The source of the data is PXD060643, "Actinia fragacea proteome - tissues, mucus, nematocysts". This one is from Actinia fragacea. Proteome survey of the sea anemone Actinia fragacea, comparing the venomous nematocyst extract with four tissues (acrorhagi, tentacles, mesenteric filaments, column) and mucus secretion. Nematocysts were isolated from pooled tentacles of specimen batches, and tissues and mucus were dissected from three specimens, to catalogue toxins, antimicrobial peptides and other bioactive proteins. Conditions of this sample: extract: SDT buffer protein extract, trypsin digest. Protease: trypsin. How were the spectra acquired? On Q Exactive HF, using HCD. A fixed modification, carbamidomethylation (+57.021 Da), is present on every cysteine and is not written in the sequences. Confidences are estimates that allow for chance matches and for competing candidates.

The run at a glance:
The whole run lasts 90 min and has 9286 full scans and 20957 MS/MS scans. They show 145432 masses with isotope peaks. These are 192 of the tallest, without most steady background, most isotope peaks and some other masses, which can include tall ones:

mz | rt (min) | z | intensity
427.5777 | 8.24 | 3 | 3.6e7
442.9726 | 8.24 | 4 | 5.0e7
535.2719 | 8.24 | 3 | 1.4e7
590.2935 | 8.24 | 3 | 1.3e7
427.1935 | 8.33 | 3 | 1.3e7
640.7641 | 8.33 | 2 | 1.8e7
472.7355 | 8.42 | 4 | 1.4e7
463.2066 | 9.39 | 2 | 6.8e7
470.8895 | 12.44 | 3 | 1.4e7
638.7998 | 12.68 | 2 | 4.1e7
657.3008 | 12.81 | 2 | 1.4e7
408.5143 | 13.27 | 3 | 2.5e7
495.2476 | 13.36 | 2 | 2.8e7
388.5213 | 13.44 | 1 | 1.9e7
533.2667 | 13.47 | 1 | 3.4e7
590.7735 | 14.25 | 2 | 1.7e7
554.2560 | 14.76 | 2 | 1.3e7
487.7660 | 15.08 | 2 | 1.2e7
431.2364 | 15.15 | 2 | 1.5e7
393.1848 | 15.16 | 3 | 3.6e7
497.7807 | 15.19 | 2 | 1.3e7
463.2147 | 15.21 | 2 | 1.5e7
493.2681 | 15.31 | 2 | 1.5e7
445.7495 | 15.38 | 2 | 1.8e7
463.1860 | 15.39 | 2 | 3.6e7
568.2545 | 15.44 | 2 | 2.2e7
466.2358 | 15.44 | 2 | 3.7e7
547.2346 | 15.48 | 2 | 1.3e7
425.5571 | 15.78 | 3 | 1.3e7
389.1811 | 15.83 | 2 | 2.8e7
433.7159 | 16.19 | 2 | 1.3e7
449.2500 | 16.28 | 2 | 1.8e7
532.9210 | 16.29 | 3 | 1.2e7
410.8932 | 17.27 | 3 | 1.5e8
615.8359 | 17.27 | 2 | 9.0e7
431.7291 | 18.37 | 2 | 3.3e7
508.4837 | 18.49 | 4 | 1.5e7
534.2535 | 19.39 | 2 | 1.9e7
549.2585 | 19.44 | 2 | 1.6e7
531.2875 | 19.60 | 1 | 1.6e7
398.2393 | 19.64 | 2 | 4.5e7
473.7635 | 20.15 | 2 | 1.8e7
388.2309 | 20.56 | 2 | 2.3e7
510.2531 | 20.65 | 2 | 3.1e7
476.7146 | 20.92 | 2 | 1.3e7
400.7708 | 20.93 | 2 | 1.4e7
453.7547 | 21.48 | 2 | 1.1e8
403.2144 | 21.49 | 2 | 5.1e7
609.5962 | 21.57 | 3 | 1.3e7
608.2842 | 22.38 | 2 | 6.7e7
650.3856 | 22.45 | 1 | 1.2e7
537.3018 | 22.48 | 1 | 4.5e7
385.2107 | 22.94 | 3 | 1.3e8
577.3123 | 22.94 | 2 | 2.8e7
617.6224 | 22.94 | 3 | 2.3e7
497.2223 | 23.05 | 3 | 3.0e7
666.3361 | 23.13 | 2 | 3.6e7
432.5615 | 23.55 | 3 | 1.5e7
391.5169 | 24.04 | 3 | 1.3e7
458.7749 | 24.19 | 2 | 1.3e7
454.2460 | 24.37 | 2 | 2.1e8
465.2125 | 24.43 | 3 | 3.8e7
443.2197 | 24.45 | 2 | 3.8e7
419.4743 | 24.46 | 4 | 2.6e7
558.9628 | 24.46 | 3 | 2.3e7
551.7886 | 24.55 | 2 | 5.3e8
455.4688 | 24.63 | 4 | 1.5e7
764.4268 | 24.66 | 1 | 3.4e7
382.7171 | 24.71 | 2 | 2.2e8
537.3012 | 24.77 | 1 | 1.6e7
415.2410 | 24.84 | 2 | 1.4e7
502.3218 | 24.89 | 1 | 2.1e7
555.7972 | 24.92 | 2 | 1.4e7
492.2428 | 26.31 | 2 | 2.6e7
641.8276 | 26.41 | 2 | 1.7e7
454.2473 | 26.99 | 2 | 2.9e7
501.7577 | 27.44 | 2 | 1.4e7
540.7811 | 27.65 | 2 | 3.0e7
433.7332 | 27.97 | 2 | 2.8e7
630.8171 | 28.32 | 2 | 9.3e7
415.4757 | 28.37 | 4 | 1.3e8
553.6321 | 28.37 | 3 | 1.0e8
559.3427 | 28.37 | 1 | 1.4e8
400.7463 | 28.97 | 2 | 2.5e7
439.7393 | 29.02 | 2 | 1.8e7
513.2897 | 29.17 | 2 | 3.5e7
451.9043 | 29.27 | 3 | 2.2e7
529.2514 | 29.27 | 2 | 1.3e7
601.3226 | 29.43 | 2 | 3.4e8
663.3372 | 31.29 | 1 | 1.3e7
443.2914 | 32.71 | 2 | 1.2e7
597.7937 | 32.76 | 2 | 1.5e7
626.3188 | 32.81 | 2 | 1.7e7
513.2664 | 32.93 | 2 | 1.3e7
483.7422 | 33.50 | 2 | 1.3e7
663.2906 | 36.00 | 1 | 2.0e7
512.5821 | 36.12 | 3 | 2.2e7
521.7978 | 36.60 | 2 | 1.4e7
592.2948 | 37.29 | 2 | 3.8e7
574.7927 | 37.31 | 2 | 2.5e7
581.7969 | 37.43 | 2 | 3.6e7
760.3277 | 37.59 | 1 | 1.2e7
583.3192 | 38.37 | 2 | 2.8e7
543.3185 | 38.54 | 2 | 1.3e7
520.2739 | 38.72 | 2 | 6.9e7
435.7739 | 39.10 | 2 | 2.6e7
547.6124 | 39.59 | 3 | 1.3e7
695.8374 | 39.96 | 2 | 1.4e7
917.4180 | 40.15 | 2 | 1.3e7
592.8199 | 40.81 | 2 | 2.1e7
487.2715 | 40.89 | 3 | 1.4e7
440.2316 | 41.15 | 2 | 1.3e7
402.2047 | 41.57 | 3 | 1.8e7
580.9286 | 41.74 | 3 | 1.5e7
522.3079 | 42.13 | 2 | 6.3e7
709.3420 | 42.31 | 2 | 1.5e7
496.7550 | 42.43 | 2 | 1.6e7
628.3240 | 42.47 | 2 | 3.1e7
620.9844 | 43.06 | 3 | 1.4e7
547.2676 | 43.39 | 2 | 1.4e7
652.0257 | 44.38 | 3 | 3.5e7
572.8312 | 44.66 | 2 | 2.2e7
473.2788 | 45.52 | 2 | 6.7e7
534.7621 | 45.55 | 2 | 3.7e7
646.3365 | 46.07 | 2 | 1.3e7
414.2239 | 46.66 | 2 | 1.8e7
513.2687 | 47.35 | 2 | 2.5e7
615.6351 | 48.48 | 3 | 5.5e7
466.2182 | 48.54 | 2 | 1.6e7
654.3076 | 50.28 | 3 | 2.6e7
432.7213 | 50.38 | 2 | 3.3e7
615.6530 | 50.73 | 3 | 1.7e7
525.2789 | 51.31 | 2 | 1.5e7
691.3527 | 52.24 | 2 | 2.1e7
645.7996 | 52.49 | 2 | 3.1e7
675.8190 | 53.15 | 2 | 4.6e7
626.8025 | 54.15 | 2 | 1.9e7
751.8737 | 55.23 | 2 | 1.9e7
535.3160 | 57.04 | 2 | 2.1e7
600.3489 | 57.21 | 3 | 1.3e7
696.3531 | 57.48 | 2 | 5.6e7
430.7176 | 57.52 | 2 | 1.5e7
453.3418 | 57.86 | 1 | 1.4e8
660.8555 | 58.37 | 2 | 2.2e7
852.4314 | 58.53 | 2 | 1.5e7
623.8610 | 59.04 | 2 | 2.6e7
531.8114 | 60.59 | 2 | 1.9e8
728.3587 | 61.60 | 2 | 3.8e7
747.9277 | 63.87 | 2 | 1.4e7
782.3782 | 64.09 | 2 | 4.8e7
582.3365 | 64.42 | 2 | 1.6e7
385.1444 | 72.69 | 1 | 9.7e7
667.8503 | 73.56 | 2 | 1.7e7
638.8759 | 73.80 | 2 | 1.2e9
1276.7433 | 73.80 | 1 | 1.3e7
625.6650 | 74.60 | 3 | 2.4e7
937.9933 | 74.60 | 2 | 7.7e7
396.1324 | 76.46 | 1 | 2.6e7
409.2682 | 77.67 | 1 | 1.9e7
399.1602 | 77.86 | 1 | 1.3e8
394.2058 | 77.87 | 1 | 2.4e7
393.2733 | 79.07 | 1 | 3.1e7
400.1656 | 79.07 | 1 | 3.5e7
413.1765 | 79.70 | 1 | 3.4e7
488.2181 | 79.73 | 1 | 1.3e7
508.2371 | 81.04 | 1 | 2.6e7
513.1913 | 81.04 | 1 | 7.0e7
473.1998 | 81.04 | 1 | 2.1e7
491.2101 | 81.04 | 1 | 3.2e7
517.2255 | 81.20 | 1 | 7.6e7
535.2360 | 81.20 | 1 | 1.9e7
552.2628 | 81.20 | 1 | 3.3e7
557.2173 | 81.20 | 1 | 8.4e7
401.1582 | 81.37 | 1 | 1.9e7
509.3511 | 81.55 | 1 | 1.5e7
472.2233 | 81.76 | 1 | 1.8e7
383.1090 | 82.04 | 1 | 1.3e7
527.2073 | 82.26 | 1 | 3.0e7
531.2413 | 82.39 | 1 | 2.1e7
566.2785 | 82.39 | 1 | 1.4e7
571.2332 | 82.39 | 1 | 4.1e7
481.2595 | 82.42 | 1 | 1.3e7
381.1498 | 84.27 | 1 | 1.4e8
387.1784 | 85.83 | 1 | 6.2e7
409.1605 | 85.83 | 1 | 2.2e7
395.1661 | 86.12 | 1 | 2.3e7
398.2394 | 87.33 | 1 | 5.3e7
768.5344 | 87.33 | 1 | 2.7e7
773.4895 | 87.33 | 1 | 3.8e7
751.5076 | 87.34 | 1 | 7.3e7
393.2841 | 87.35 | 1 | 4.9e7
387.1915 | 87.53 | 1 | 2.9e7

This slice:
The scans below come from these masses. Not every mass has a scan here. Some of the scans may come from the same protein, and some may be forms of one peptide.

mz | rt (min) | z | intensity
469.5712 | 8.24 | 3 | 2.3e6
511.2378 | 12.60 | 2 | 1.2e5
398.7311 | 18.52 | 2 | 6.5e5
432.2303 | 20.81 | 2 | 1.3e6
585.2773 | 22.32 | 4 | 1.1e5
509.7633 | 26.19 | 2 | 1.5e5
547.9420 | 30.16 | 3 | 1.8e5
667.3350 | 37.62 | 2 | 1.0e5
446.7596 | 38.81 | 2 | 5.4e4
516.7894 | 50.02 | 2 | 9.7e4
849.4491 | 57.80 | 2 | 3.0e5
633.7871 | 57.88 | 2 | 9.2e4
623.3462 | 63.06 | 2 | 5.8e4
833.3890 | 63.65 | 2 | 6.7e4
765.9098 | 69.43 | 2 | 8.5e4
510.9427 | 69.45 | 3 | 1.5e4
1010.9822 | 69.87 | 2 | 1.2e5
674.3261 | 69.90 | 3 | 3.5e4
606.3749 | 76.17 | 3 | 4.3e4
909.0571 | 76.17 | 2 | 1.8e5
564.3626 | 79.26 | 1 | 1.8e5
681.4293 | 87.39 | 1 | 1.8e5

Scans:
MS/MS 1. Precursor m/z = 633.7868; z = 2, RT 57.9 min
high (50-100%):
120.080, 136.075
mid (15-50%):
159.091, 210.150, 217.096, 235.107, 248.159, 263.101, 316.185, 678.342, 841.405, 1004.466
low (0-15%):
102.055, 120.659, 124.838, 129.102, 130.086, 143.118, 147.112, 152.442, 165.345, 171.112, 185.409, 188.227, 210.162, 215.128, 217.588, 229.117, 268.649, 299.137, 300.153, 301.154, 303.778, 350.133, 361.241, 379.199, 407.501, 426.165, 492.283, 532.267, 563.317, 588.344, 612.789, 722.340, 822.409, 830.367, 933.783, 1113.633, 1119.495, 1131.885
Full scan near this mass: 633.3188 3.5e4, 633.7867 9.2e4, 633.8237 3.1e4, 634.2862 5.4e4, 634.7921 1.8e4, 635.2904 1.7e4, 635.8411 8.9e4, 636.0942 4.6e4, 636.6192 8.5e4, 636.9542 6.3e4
First choice: FDYYDALMTK, 99%
Source protein: Uncharacterized protein LOC116293739 (LOC116293739, A0A6P8HWM3, Actinia tenebrosa)
Interpreted peaks: 120.080 = Imm-F; 129.102 = y1-H2O; 130.086 = y1-NH3; 136.075 = Imm-Y; 147.112 = y1; 235.107 = a2; 248.159 = y2; 263.101 = b2; 300.153 = int DAL; 350.133 = int YDA; 379.199 = y3; 426.165 = b3; 492.283 = y4; 563.317 = y5; 678.342 = y6; 841.405 = y7; 1004.466 = y8; 1119.495 = y9

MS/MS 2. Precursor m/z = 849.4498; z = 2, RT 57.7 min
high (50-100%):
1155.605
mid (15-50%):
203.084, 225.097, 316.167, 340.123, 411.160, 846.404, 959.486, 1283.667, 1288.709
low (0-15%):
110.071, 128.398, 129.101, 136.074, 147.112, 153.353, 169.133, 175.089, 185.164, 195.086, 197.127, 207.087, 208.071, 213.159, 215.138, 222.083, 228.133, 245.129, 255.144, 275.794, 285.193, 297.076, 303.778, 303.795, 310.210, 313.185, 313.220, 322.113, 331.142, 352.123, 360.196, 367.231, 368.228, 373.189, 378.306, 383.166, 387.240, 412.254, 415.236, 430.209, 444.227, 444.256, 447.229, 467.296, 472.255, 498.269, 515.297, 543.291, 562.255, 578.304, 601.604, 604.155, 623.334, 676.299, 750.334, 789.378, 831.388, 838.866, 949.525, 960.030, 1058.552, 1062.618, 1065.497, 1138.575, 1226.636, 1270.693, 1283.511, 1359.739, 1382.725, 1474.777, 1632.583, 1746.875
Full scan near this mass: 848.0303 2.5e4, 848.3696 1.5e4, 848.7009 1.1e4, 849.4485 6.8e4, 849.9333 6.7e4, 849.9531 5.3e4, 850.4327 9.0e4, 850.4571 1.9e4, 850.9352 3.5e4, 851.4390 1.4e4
First choice: AMLVGAPVIGLNDSGGAR, 99%
Source protein: Propionyl-CoA carboxylase beta chain, mitochondrial (LOC116286817, A0A6P8H929, Actinia tenebrosa)
Interpreted peaks: 169.133 = int PV-CO; 175.089 = a2; 185.164 = int LV-CO; 197.127 = int PV; 203.084 = b2; 213.159 = int LV; 228.133 = int LN; 245.129 = int ML; 310.210 = int PVI; 316.167 = b3; 360.196 = y4; 367.231 = int PVIG; 387.240 = a4; 415.236 = b4; 430.209 = y5-NH3; 447.229 = y5; 472.255 = b5; 515.297 = a6; 543.291 = b6; 562.255 = y6; 578.304 = y12 2+; 676.299 = y7; 789.378 = y8; 846.404 = y9; 959.486 = y10; 1058.552 = y11; 1138.575 = y12-NH3; 1155.605 = y12; 1226.636 = y13; 1283.667 = y14; 1382.725 = y15

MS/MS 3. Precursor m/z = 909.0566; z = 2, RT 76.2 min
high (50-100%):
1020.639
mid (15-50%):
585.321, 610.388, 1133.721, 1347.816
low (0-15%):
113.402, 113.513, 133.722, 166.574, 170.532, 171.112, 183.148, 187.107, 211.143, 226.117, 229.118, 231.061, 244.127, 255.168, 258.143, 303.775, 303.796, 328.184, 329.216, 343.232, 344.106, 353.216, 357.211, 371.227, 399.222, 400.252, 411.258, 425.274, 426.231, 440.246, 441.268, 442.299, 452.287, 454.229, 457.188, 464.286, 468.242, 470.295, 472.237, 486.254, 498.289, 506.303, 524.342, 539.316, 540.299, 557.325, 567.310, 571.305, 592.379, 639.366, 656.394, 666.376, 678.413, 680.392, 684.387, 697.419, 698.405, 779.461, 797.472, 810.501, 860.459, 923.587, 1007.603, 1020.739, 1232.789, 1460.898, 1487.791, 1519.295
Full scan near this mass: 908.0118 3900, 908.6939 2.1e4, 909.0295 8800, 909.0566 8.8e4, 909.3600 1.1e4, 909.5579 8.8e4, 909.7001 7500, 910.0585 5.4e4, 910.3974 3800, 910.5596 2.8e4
First choice: VSGLLDVLPILSPLGPVK, 99%
Source protein: Beta-galactosidase (LOC116296428, A0A6P8HY59, Actinia tenebrosa)
Interpreted peaks: 171.112 = int GL; 183.148 = int LP-CO; 187.107 = b2; 211.143 = int LP; 226.117 = b3-H2O; 229.118 = int LD; 244.127 = b3; 258.143 = int SGL; 328.184 = int LDV; 329.216 = a4; 343.232 = y3; 357.211 = b4; 371.227 = int SGLL; 399.222 = int GLLD; 400.252 = y4; 411.258 = int PILS; 441.268 = int LLDV; 442.299 = a5; 452.287 = b5-H2O; 464.286 = int PLGPV; 470.295 = b5; 557.325 = a6; 567.310 = b6-H2O; 585.321 = b6; 610.388 = y6; 656.394 = a7; 666.376 = b7-H2O; 680.392 = y7-NH3; 684.387 = b7; 697.419 = y7; 779.461 = b8-H2O; 797.472 = b8; 810.501 = y8; 923.587 = y9; 1007.603 = b10; 1020.639 = y10; 1133.721 = y11; 1232.789 = y12; 1347.816 = y13; 1460.898 = y14

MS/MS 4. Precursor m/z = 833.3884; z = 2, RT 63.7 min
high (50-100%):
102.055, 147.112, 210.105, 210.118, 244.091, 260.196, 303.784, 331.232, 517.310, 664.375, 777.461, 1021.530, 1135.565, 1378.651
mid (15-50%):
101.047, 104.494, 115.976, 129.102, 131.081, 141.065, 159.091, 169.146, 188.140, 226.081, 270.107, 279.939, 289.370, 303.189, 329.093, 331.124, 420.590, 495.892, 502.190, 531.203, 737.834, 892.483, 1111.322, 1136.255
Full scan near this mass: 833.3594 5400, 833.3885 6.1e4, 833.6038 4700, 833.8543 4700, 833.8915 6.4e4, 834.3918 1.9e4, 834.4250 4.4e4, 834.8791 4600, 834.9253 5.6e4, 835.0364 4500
First choice: ASENENEDLFWALK, 99%
Source protein: Uncharacterized protein LOC116298900 (LOC116298900, A0A6P8I7V3, Actinia tenebrosa)
Interpreted peaks: 102.055 = Imm-E; 129.102 = y1-H2O; 131.081 = a2; 141.065 = b2-H2O; 147.112 = y1; 159.091 = Imm-W; 226.081 = int EN-H2O; 244.091 = int EN; 260.196 = y2; 270.107 = b3-H2O; 331.124 = int SEN; 331.232 = y3; 517.310 = y4; 531.203 = b5; 664.375 = y5; 777.461 = y6; 892.483 = y7; 1021.530 = y8; 1135.565 = y9; 1378.651 = y11

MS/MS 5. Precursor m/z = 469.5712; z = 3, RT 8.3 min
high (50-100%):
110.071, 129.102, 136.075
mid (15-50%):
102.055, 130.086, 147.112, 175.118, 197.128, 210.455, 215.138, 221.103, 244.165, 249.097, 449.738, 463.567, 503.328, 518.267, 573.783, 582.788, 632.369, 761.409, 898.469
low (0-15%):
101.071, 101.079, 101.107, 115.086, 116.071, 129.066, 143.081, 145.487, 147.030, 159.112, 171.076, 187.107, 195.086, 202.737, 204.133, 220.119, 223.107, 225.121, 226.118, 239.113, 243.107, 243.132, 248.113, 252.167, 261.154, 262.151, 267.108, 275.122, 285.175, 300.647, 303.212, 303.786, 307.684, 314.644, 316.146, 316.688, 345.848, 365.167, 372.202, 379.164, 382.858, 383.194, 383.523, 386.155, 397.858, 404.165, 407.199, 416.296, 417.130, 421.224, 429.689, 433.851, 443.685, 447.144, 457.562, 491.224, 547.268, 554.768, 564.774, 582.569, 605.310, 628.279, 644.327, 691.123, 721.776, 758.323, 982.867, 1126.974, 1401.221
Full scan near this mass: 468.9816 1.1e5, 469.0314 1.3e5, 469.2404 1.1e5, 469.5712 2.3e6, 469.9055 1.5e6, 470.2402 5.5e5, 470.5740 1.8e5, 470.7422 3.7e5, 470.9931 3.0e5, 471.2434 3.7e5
First choice: EIEHHEESIKR, 99%
Source protein: ATP synthase F1 subunit epsilon (LOC116298165, A0A6P8I3I4, Actinia tenebrosa)
Interpreted peaks: 101.107 = Imm-K; 102.055 = a1; 110.071 = Imm-H; 175.118 = y1; 215.138 = a2; 225.121 = b2-H2O; 239.113 = int EH-CO; 243.132 = b2; 249.097 = int EH-H2O; 252.167 = y4 2+; 267.108 = int EH; 275.122 = int HH; 303.212 = y2; 307.684 = y5-H2O 2+; 314.644 = b5-H2O 2+; 316.688 = y5 2+; 345.848 = y8 3+; 372.202 = y6-H2O 2+; 379.164 = b6-H2O 2+; 386.155 = int EHH-H2O; 404.165 = int EHH; 416.296 = y3; 443.685 = b7-H2O 2+; 449.738 = y7 2+; 463.567 = precursor-H2O 3+; 491.224 = b4-H2O; 503.328 = y4; 518.267 = y8 2+; 573.783 = y9-H2O 2+; 582.788 = y9 2+; 628.279 = b5-H2O; 632.369 = y5; 761.409 = y6; 898.469 = y7

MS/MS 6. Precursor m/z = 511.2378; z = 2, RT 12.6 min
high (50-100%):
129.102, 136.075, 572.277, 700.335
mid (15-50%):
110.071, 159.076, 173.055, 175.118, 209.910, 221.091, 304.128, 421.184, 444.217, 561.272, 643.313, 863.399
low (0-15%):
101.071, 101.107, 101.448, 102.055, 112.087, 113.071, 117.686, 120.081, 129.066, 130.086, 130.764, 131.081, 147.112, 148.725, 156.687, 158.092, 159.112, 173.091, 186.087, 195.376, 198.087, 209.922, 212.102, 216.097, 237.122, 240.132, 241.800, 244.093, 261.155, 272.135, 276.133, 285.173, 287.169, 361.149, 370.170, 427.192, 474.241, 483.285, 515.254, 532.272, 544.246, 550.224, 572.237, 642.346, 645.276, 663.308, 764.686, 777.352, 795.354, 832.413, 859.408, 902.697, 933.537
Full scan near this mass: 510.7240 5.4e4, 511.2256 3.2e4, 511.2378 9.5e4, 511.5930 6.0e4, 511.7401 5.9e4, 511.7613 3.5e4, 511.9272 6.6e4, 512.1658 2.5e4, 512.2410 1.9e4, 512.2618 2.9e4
First choice: GTYGAGAGPDR, 99%
Source protein: Scaffold attachment factor B1-like isoform X1 (LOC116296390, A0A6P8I6C1, Actinia tenebrosa)
Interpreted peaks: 101.071 = int GA-CO; 112.087 = Imm-R-NH3; 129.066 = int GA; 131.081 = a2; 136.075 = Imm-Y; 158.092 = y1-NH3; 159.076 = b2; 175.118 = y1; 186.087 = int GAG; 221.091 = int YG; 272.135 = y2-H2O; 304.128 = b3-H2O; 361.149 = b4-H2O; 370.170 = y3-NH3; 427.192 = y4-NH3; 444.217 = y4; 515.254 = y5; 572.277 = y6; 643.313 = y7; 700.335 = y8; 863.399 = y9

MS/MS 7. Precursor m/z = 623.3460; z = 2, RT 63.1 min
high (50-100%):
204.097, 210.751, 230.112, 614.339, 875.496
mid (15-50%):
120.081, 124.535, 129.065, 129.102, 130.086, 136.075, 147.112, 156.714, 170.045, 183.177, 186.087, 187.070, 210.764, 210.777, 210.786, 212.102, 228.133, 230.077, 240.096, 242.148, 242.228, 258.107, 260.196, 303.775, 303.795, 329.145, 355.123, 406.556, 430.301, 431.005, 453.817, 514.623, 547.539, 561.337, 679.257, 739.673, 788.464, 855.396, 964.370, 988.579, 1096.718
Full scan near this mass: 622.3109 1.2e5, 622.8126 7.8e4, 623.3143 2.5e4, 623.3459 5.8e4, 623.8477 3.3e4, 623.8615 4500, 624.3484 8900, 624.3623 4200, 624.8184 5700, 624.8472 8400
First choice: QELSNLMGILK, 99%
Source protein: Early endosome antigen 1-like (LOC116305142, A0A6P8IUA8, Actinia tenebrosa)
Interpreted peaks: 129.102 = y1-H2O; 130.086 = y1-NH3; 147.112 = y1; 230.112 = a2; 240.096 = b2-H2O; 258.107 = b2; 260.196 = y2; 430.301 = y4; 561.337 = y5; 614.339 = precursor-H2O 2+; 788.464 = y7; 855.396 = b8-H2O; 875.496 = y8; 988.579 = y9

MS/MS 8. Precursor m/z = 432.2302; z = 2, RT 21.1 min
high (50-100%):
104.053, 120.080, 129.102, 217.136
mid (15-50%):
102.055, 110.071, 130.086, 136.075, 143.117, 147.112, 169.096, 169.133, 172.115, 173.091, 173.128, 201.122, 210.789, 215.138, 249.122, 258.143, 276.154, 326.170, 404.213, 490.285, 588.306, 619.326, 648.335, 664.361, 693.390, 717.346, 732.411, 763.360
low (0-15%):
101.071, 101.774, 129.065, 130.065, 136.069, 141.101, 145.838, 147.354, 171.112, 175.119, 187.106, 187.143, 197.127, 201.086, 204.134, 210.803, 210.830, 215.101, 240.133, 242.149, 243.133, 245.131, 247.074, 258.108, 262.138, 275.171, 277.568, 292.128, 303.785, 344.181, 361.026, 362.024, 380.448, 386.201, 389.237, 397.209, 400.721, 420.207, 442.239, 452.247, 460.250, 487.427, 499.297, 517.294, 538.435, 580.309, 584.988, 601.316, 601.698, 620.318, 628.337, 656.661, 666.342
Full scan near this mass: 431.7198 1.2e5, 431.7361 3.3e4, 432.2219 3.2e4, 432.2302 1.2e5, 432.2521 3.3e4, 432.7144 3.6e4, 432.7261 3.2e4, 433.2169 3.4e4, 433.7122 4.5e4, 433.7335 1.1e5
First choice: MIETIEK, 99%
Source protein: ATP synthase F1 subunit epsilon (LOC116298165, A0A6P8I3I4, Actinia tenebrosa)
Interpreted peaks: 102.055 = Imm-E; 104.053 = Imm-M; 129.102 = y1-H2O; 130.086 = y1-NH3; 147.112 = y1; 217.136 = a2; 245.131 = b2; 258.143 = y2-H2O; 276.154 = y2; 326.170 = int IET-H2O; 344.181 = int IET; 389.237 = y3; 490.285 = y4; 588.306 = b5; 601.316 = y5-H2O; 619.326 = y5; 717.346 = b6; 732.411 = y6

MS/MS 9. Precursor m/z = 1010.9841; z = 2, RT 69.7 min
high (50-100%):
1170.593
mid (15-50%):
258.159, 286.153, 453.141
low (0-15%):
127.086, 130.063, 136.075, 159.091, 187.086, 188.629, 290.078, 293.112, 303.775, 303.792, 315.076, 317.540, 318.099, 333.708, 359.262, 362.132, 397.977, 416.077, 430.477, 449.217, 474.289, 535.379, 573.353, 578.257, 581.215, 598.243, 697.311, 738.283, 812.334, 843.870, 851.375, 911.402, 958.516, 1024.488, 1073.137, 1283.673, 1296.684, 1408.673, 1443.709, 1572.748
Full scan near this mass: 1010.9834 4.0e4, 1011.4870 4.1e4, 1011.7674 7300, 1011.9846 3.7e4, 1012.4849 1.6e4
First choice: VWYECIPDEANAVDVLK, 99%
Source protein: Cuticle collagen 1-like (LOC116299669, A0A6P8IDG1, Actinia tenebrosa)
Interpreted peaks: 136.075 = Imm-Y; 159.091 = Imm-W; 258.159 = a2; 286.153 = b2; 290.078 = int EC; 293.112 = int YE; 359.262 = y3; 449.217 = b3; 453.141 = int YEC; 474.289 = y4; 573.353 = y5; 578.257 = b4; 598.243 = int PDEANA; 738.283 = b5; 851.375 = b6; 958.516 = y9; 1170.593 = y11; 1283.673 = y12; 1443.709 = y13; 1572.748 = y14

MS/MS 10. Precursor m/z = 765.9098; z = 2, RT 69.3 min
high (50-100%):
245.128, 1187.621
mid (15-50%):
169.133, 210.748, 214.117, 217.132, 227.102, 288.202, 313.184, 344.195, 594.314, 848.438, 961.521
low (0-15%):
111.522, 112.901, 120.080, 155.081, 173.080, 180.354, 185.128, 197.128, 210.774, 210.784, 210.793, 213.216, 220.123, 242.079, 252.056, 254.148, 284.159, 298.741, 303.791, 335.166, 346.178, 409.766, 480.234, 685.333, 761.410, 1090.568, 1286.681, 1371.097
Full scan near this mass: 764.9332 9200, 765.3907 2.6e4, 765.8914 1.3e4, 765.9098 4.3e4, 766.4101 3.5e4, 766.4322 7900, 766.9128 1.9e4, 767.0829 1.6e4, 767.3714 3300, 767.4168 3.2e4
First choice: FPVPEISSLASDIR, 99%
Source protein: Uncharacterized protein LOC116293739 (LOC116293739, A0A6P8HWM3, Actinia tenebrosa)
Interpreted peaks: 120.080 = Imm-F; 169.133 = int PV-CO; 185.128 = int LA; 197.128 = int PV; 217.132 = a2; 227.102 = int PE; 245.128 = b2; 288.202 = y2; 344.195 = b3; 594.314 = y11 2+; 761.410 = y7; 848.438 = y8; 961.521 = y9; 1090.568 = y10; 1187.621 = y11; 1286.681 = y12

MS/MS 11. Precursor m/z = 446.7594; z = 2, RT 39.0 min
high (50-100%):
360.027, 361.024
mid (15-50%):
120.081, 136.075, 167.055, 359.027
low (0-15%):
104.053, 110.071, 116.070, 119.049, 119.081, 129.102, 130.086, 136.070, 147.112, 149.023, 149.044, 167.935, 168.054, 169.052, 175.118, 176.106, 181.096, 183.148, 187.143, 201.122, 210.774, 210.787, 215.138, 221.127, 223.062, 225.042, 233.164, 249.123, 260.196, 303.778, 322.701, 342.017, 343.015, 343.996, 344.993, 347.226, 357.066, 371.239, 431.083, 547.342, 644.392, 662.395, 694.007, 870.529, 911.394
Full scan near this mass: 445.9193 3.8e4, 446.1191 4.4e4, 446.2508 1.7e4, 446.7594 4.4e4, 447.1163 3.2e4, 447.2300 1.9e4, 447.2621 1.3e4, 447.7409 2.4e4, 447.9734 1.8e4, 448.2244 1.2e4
First choice: FTPSISLK, 75%
Source protein: mRNA decay activator protein ZFP36L2-like (LOC116308167, A0A6P8J361, Actinia tenebrosa), if the peptide is right
Interpreted peaks: 120.081 = Imm-F; 129.102 = y1-H2O; 130.086 = y1-NH3; 147.112 = y1; 221.127 = a2; 249.123 = b2; 260.196 = y2; 322.701 = y6 2+; 347.226 = y3; 547.342 = y5; 644.392 = y6

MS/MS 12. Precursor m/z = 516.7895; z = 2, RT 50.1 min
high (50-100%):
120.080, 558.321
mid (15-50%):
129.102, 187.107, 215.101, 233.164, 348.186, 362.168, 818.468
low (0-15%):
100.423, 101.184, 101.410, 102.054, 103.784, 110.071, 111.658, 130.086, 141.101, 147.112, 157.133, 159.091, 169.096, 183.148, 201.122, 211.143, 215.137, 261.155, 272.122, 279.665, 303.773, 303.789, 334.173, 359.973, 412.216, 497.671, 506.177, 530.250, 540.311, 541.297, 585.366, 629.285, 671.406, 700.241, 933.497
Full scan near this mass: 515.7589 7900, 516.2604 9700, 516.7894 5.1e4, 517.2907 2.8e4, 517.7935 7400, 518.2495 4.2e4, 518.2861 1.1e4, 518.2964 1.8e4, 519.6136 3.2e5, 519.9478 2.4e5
First choice: VDFLPLSNK, 99%
Source protein: Propionyl-CoA carboxylase beta chain, mitochondrial (LOC116286817, A0A6P8H929, Actinia tenebrosa)
Interpreted peaks: 120.080 = Imm-F; 129.102 = y1-H2O; 130.086 = y1-NH3; 147.112 = y1; 183.148 = int LP-CO; 187.107 = a2; 201.122 = int LS; 211.143 = int LP; 215.101 = b2; 261.155 = y2; 279.665 = y5 2+; 334.173 = a3; 348.186 = y3; 362.168 = b3; 412.216 = int PLSN; 540.311 = y5-H2O; 541.297 = y5-NH3; 558.321 = y5; 671.406 = y6; 818.468 = y7; 933.497 = y8

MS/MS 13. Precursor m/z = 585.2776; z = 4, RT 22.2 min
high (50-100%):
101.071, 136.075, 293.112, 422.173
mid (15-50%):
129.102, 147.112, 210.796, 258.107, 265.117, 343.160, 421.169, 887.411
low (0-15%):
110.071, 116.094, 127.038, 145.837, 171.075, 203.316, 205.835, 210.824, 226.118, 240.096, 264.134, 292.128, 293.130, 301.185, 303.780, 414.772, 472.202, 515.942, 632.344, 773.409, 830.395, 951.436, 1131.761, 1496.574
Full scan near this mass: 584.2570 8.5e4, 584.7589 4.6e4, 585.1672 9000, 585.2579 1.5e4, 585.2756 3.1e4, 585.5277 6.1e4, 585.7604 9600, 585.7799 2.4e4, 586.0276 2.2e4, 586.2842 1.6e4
First choice: none found

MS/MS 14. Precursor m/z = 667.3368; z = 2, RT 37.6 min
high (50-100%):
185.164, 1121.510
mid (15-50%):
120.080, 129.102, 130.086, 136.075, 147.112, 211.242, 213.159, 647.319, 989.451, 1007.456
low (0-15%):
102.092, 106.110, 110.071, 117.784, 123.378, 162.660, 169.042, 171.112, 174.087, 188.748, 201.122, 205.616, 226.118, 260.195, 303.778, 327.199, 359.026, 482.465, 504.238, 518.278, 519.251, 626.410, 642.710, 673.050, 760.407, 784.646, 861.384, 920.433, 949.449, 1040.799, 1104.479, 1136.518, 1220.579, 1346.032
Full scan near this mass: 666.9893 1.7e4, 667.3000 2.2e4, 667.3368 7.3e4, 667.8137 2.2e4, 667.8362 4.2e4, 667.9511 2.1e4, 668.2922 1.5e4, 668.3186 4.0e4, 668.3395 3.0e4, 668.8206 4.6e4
First choice: LVNSCLEEEIK, 99%
Source protein: Protein BOLA2-like (LOC116288837, A0A6P8HG30, Actinia tenebrosa)
Interpreted peaks: 129.102 = y1-H2O; 130.086 = y1-NH3; 147.112 = y1; 185.164 = a2; 213.159 = b2; 260.195 = y2; 327.199 = b3; 504.238 = y8 2+; 518.278 = y4; 647.319 = y5; 760.407 = y6; 920.433 = y7; 989.451 = y8-H2O; 1007.456 = y8; 1104.479 = y9-NH3; 1121.510 = y9; 1220.579 = y10

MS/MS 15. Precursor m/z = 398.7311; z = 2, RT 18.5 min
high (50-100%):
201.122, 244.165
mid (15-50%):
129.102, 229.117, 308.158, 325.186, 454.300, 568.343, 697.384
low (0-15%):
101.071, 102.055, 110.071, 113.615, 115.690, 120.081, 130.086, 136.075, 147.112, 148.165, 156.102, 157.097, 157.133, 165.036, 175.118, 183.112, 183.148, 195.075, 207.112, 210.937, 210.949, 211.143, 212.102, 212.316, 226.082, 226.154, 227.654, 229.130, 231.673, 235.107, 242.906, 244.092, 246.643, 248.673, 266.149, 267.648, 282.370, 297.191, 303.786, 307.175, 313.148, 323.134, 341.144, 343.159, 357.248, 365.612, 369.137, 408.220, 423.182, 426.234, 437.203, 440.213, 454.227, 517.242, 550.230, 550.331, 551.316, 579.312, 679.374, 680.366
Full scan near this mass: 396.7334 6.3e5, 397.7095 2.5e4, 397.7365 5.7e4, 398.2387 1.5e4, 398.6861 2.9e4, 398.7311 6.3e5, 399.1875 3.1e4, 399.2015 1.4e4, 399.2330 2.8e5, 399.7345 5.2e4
First choice: VENPIPK, 99%
Source protein: Uncharacterized protein LOC116293550 (LOC116293550, A0A6P8HW98, Actinia tenebrosa)
Interpreted peaks: 102.055 = Imm-E; 129.102 = y1-H2O; 130.086 = y1-NH3; 147.112 = y1; 183.148 = int PI-CO; 201.122 = a2; 211.143 = int PI; 212.102 = int NP; 226.082 = int EN-H2O; 226.154 = y2-H2O; 227.654 = y4 2+; 229.117 = b2; 244.092 = int EN; 244.165 = y2; 323.134 = int ENP-H2O; 325.186 = int NPI; 341.144 = int ENP; 343.159 = b3; 357.248 = y3; 423.182 = b4-NH3; 440.213 = b4; 454.227 = int ENPI; 454.300 = y4; 551.316 = y5-NH3; 568.343 = y5; 679.374 = y6-H2O; 697.384 = y6

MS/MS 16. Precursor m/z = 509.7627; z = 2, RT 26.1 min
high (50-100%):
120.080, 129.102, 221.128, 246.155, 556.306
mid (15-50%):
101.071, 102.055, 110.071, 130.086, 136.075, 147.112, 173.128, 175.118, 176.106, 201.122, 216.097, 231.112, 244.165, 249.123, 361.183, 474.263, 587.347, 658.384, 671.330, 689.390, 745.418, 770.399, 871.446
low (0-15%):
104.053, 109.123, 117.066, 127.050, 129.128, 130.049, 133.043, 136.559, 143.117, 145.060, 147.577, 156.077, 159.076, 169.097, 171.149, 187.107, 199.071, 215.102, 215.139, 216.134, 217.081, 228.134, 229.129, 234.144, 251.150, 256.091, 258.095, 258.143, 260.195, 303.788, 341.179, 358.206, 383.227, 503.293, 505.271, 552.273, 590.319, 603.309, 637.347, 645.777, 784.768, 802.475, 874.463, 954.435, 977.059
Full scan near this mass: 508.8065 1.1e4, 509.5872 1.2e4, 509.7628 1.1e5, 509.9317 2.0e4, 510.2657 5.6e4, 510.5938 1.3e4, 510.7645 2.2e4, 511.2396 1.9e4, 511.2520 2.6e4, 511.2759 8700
First choice: GSESAILDAR, 99%
Source protein: Hemicentin-1-like (LOC116295559, A0A6P8I2Y8, Actinia tenebrosa)
Interpreted peaks: 102.055 = Imm-E; 117.066 = a2; 127.050 = b2-H2O; 145.060 = b2; 175.118 = y1; 229.129 = y2-NH3; 246.155 = y2; 256.091 = b3-H2O; 361.183 = y3; 474.263 = y4; 587.347 = y5; 658.384 = y6; 745.418 = y7; 874.463 = y8

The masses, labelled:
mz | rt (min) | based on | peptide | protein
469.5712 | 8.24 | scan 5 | EIEHHEESIKR | ATP synthase F1 subunit epsilon (A0A6P8I3I4)
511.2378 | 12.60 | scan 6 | GTYGAGAGPDR | Scaffold attachment factor B1-like isoform X1 (A0A6P8I6C1)
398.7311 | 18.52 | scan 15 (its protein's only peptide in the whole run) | VENPIPK | Uncharacterized protein LOC116293550 (A0A6P8HW98) (rests on one peptide)
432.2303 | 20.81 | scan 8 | MIETIEK | ATP synthase F1 subunit epsilon (A0A6P8I3I4)
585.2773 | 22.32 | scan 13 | unassigned | -
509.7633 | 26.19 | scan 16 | GSESAILDAR | Hemicentin-1-like (A0A6P8I2Y8)
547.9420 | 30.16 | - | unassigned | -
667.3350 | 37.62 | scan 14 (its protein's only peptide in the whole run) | LVNSCLEEEIK | Protein BOLA2-like (A0A6P8HG30) (rests on one peptide)
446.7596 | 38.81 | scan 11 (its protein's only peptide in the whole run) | FTPSISLK (uncertain) | mRNA decay activator protein ZFP36L2-like (A0A6P8J361), if the peptide is right (rests on one peptide)
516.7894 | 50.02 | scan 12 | VDFLPLSNK | Propionyl-CoA carboxylase beta chain, mitochondrial (A0A6P8H929)
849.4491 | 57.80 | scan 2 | AMLVGAPVIGLNDSGGAR | Propionyl-CoA carboxylase beta chain, mitochondrial (A0A6P8H929)
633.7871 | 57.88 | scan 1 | FDYYDALMTK | Uncharacterized protein LOC116293739 (A0A6P8HWM3)
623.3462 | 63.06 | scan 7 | QELSNLMGILK | Early endosome antigen 1-like (A0A6P8IUA8)
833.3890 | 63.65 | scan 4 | ASENENEDLFWALK | Uncharacterized protein LOC116298900 (A0A6P8I7V3)
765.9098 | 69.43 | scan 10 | FPVPEISSLASDIR | Uncharacterized protein LOC116293739 (A0A6P8HWM3)
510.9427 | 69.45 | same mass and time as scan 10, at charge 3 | FPVPEISSLASDIR | Uncharacterized protein LOC116293739 (A0A6P8HWM3)
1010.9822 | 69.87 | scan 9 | VWYECIPDEANAVDVLK | Cuticle collagen 1-like (A0A6P8IDG1)
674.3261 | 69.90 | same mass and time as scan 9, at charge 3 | VWYECIPDEANAVDVLK | Cuticle collagen 1-like (A0A6P8IDG1)
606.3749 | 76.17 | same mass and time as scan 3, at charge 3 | VSGLLDVLPILSPLGPVK | Beta-galactosidase (A0A6P8HY59)
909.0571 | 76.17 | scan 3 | VSGLLDVLPILSPLGPVK | Beta-galactosidase (A0A6P8HY59)
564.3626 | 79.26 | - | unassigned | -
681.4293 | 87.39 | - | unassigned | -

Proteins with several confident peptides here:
- Scans 1 and 10: 2 peptides of Uncharacterized protein LOC116293739 (LOC116293739, A0A6P8HWM3, Actinia tenebrosa). These scans cover residues 38-51 and 82-91 of its 223 residues.
- Scans 2 and 12: 2 peptides of Propionyl-CoA carboxylase beta chain, mitochondrial (LOC116286817, A0A6P8H929, Actinia tenebrosa). These scans cover residues 156-173 and 283-291 of its 486 residues.
- Scans 5 and 8: 2 peptides of ATP synthase F1 subunit epsilon (LOC116298165, A0A6P8I3I4, Actinia tenebrosa). These scans cover residues 87-104 of its 129 residues.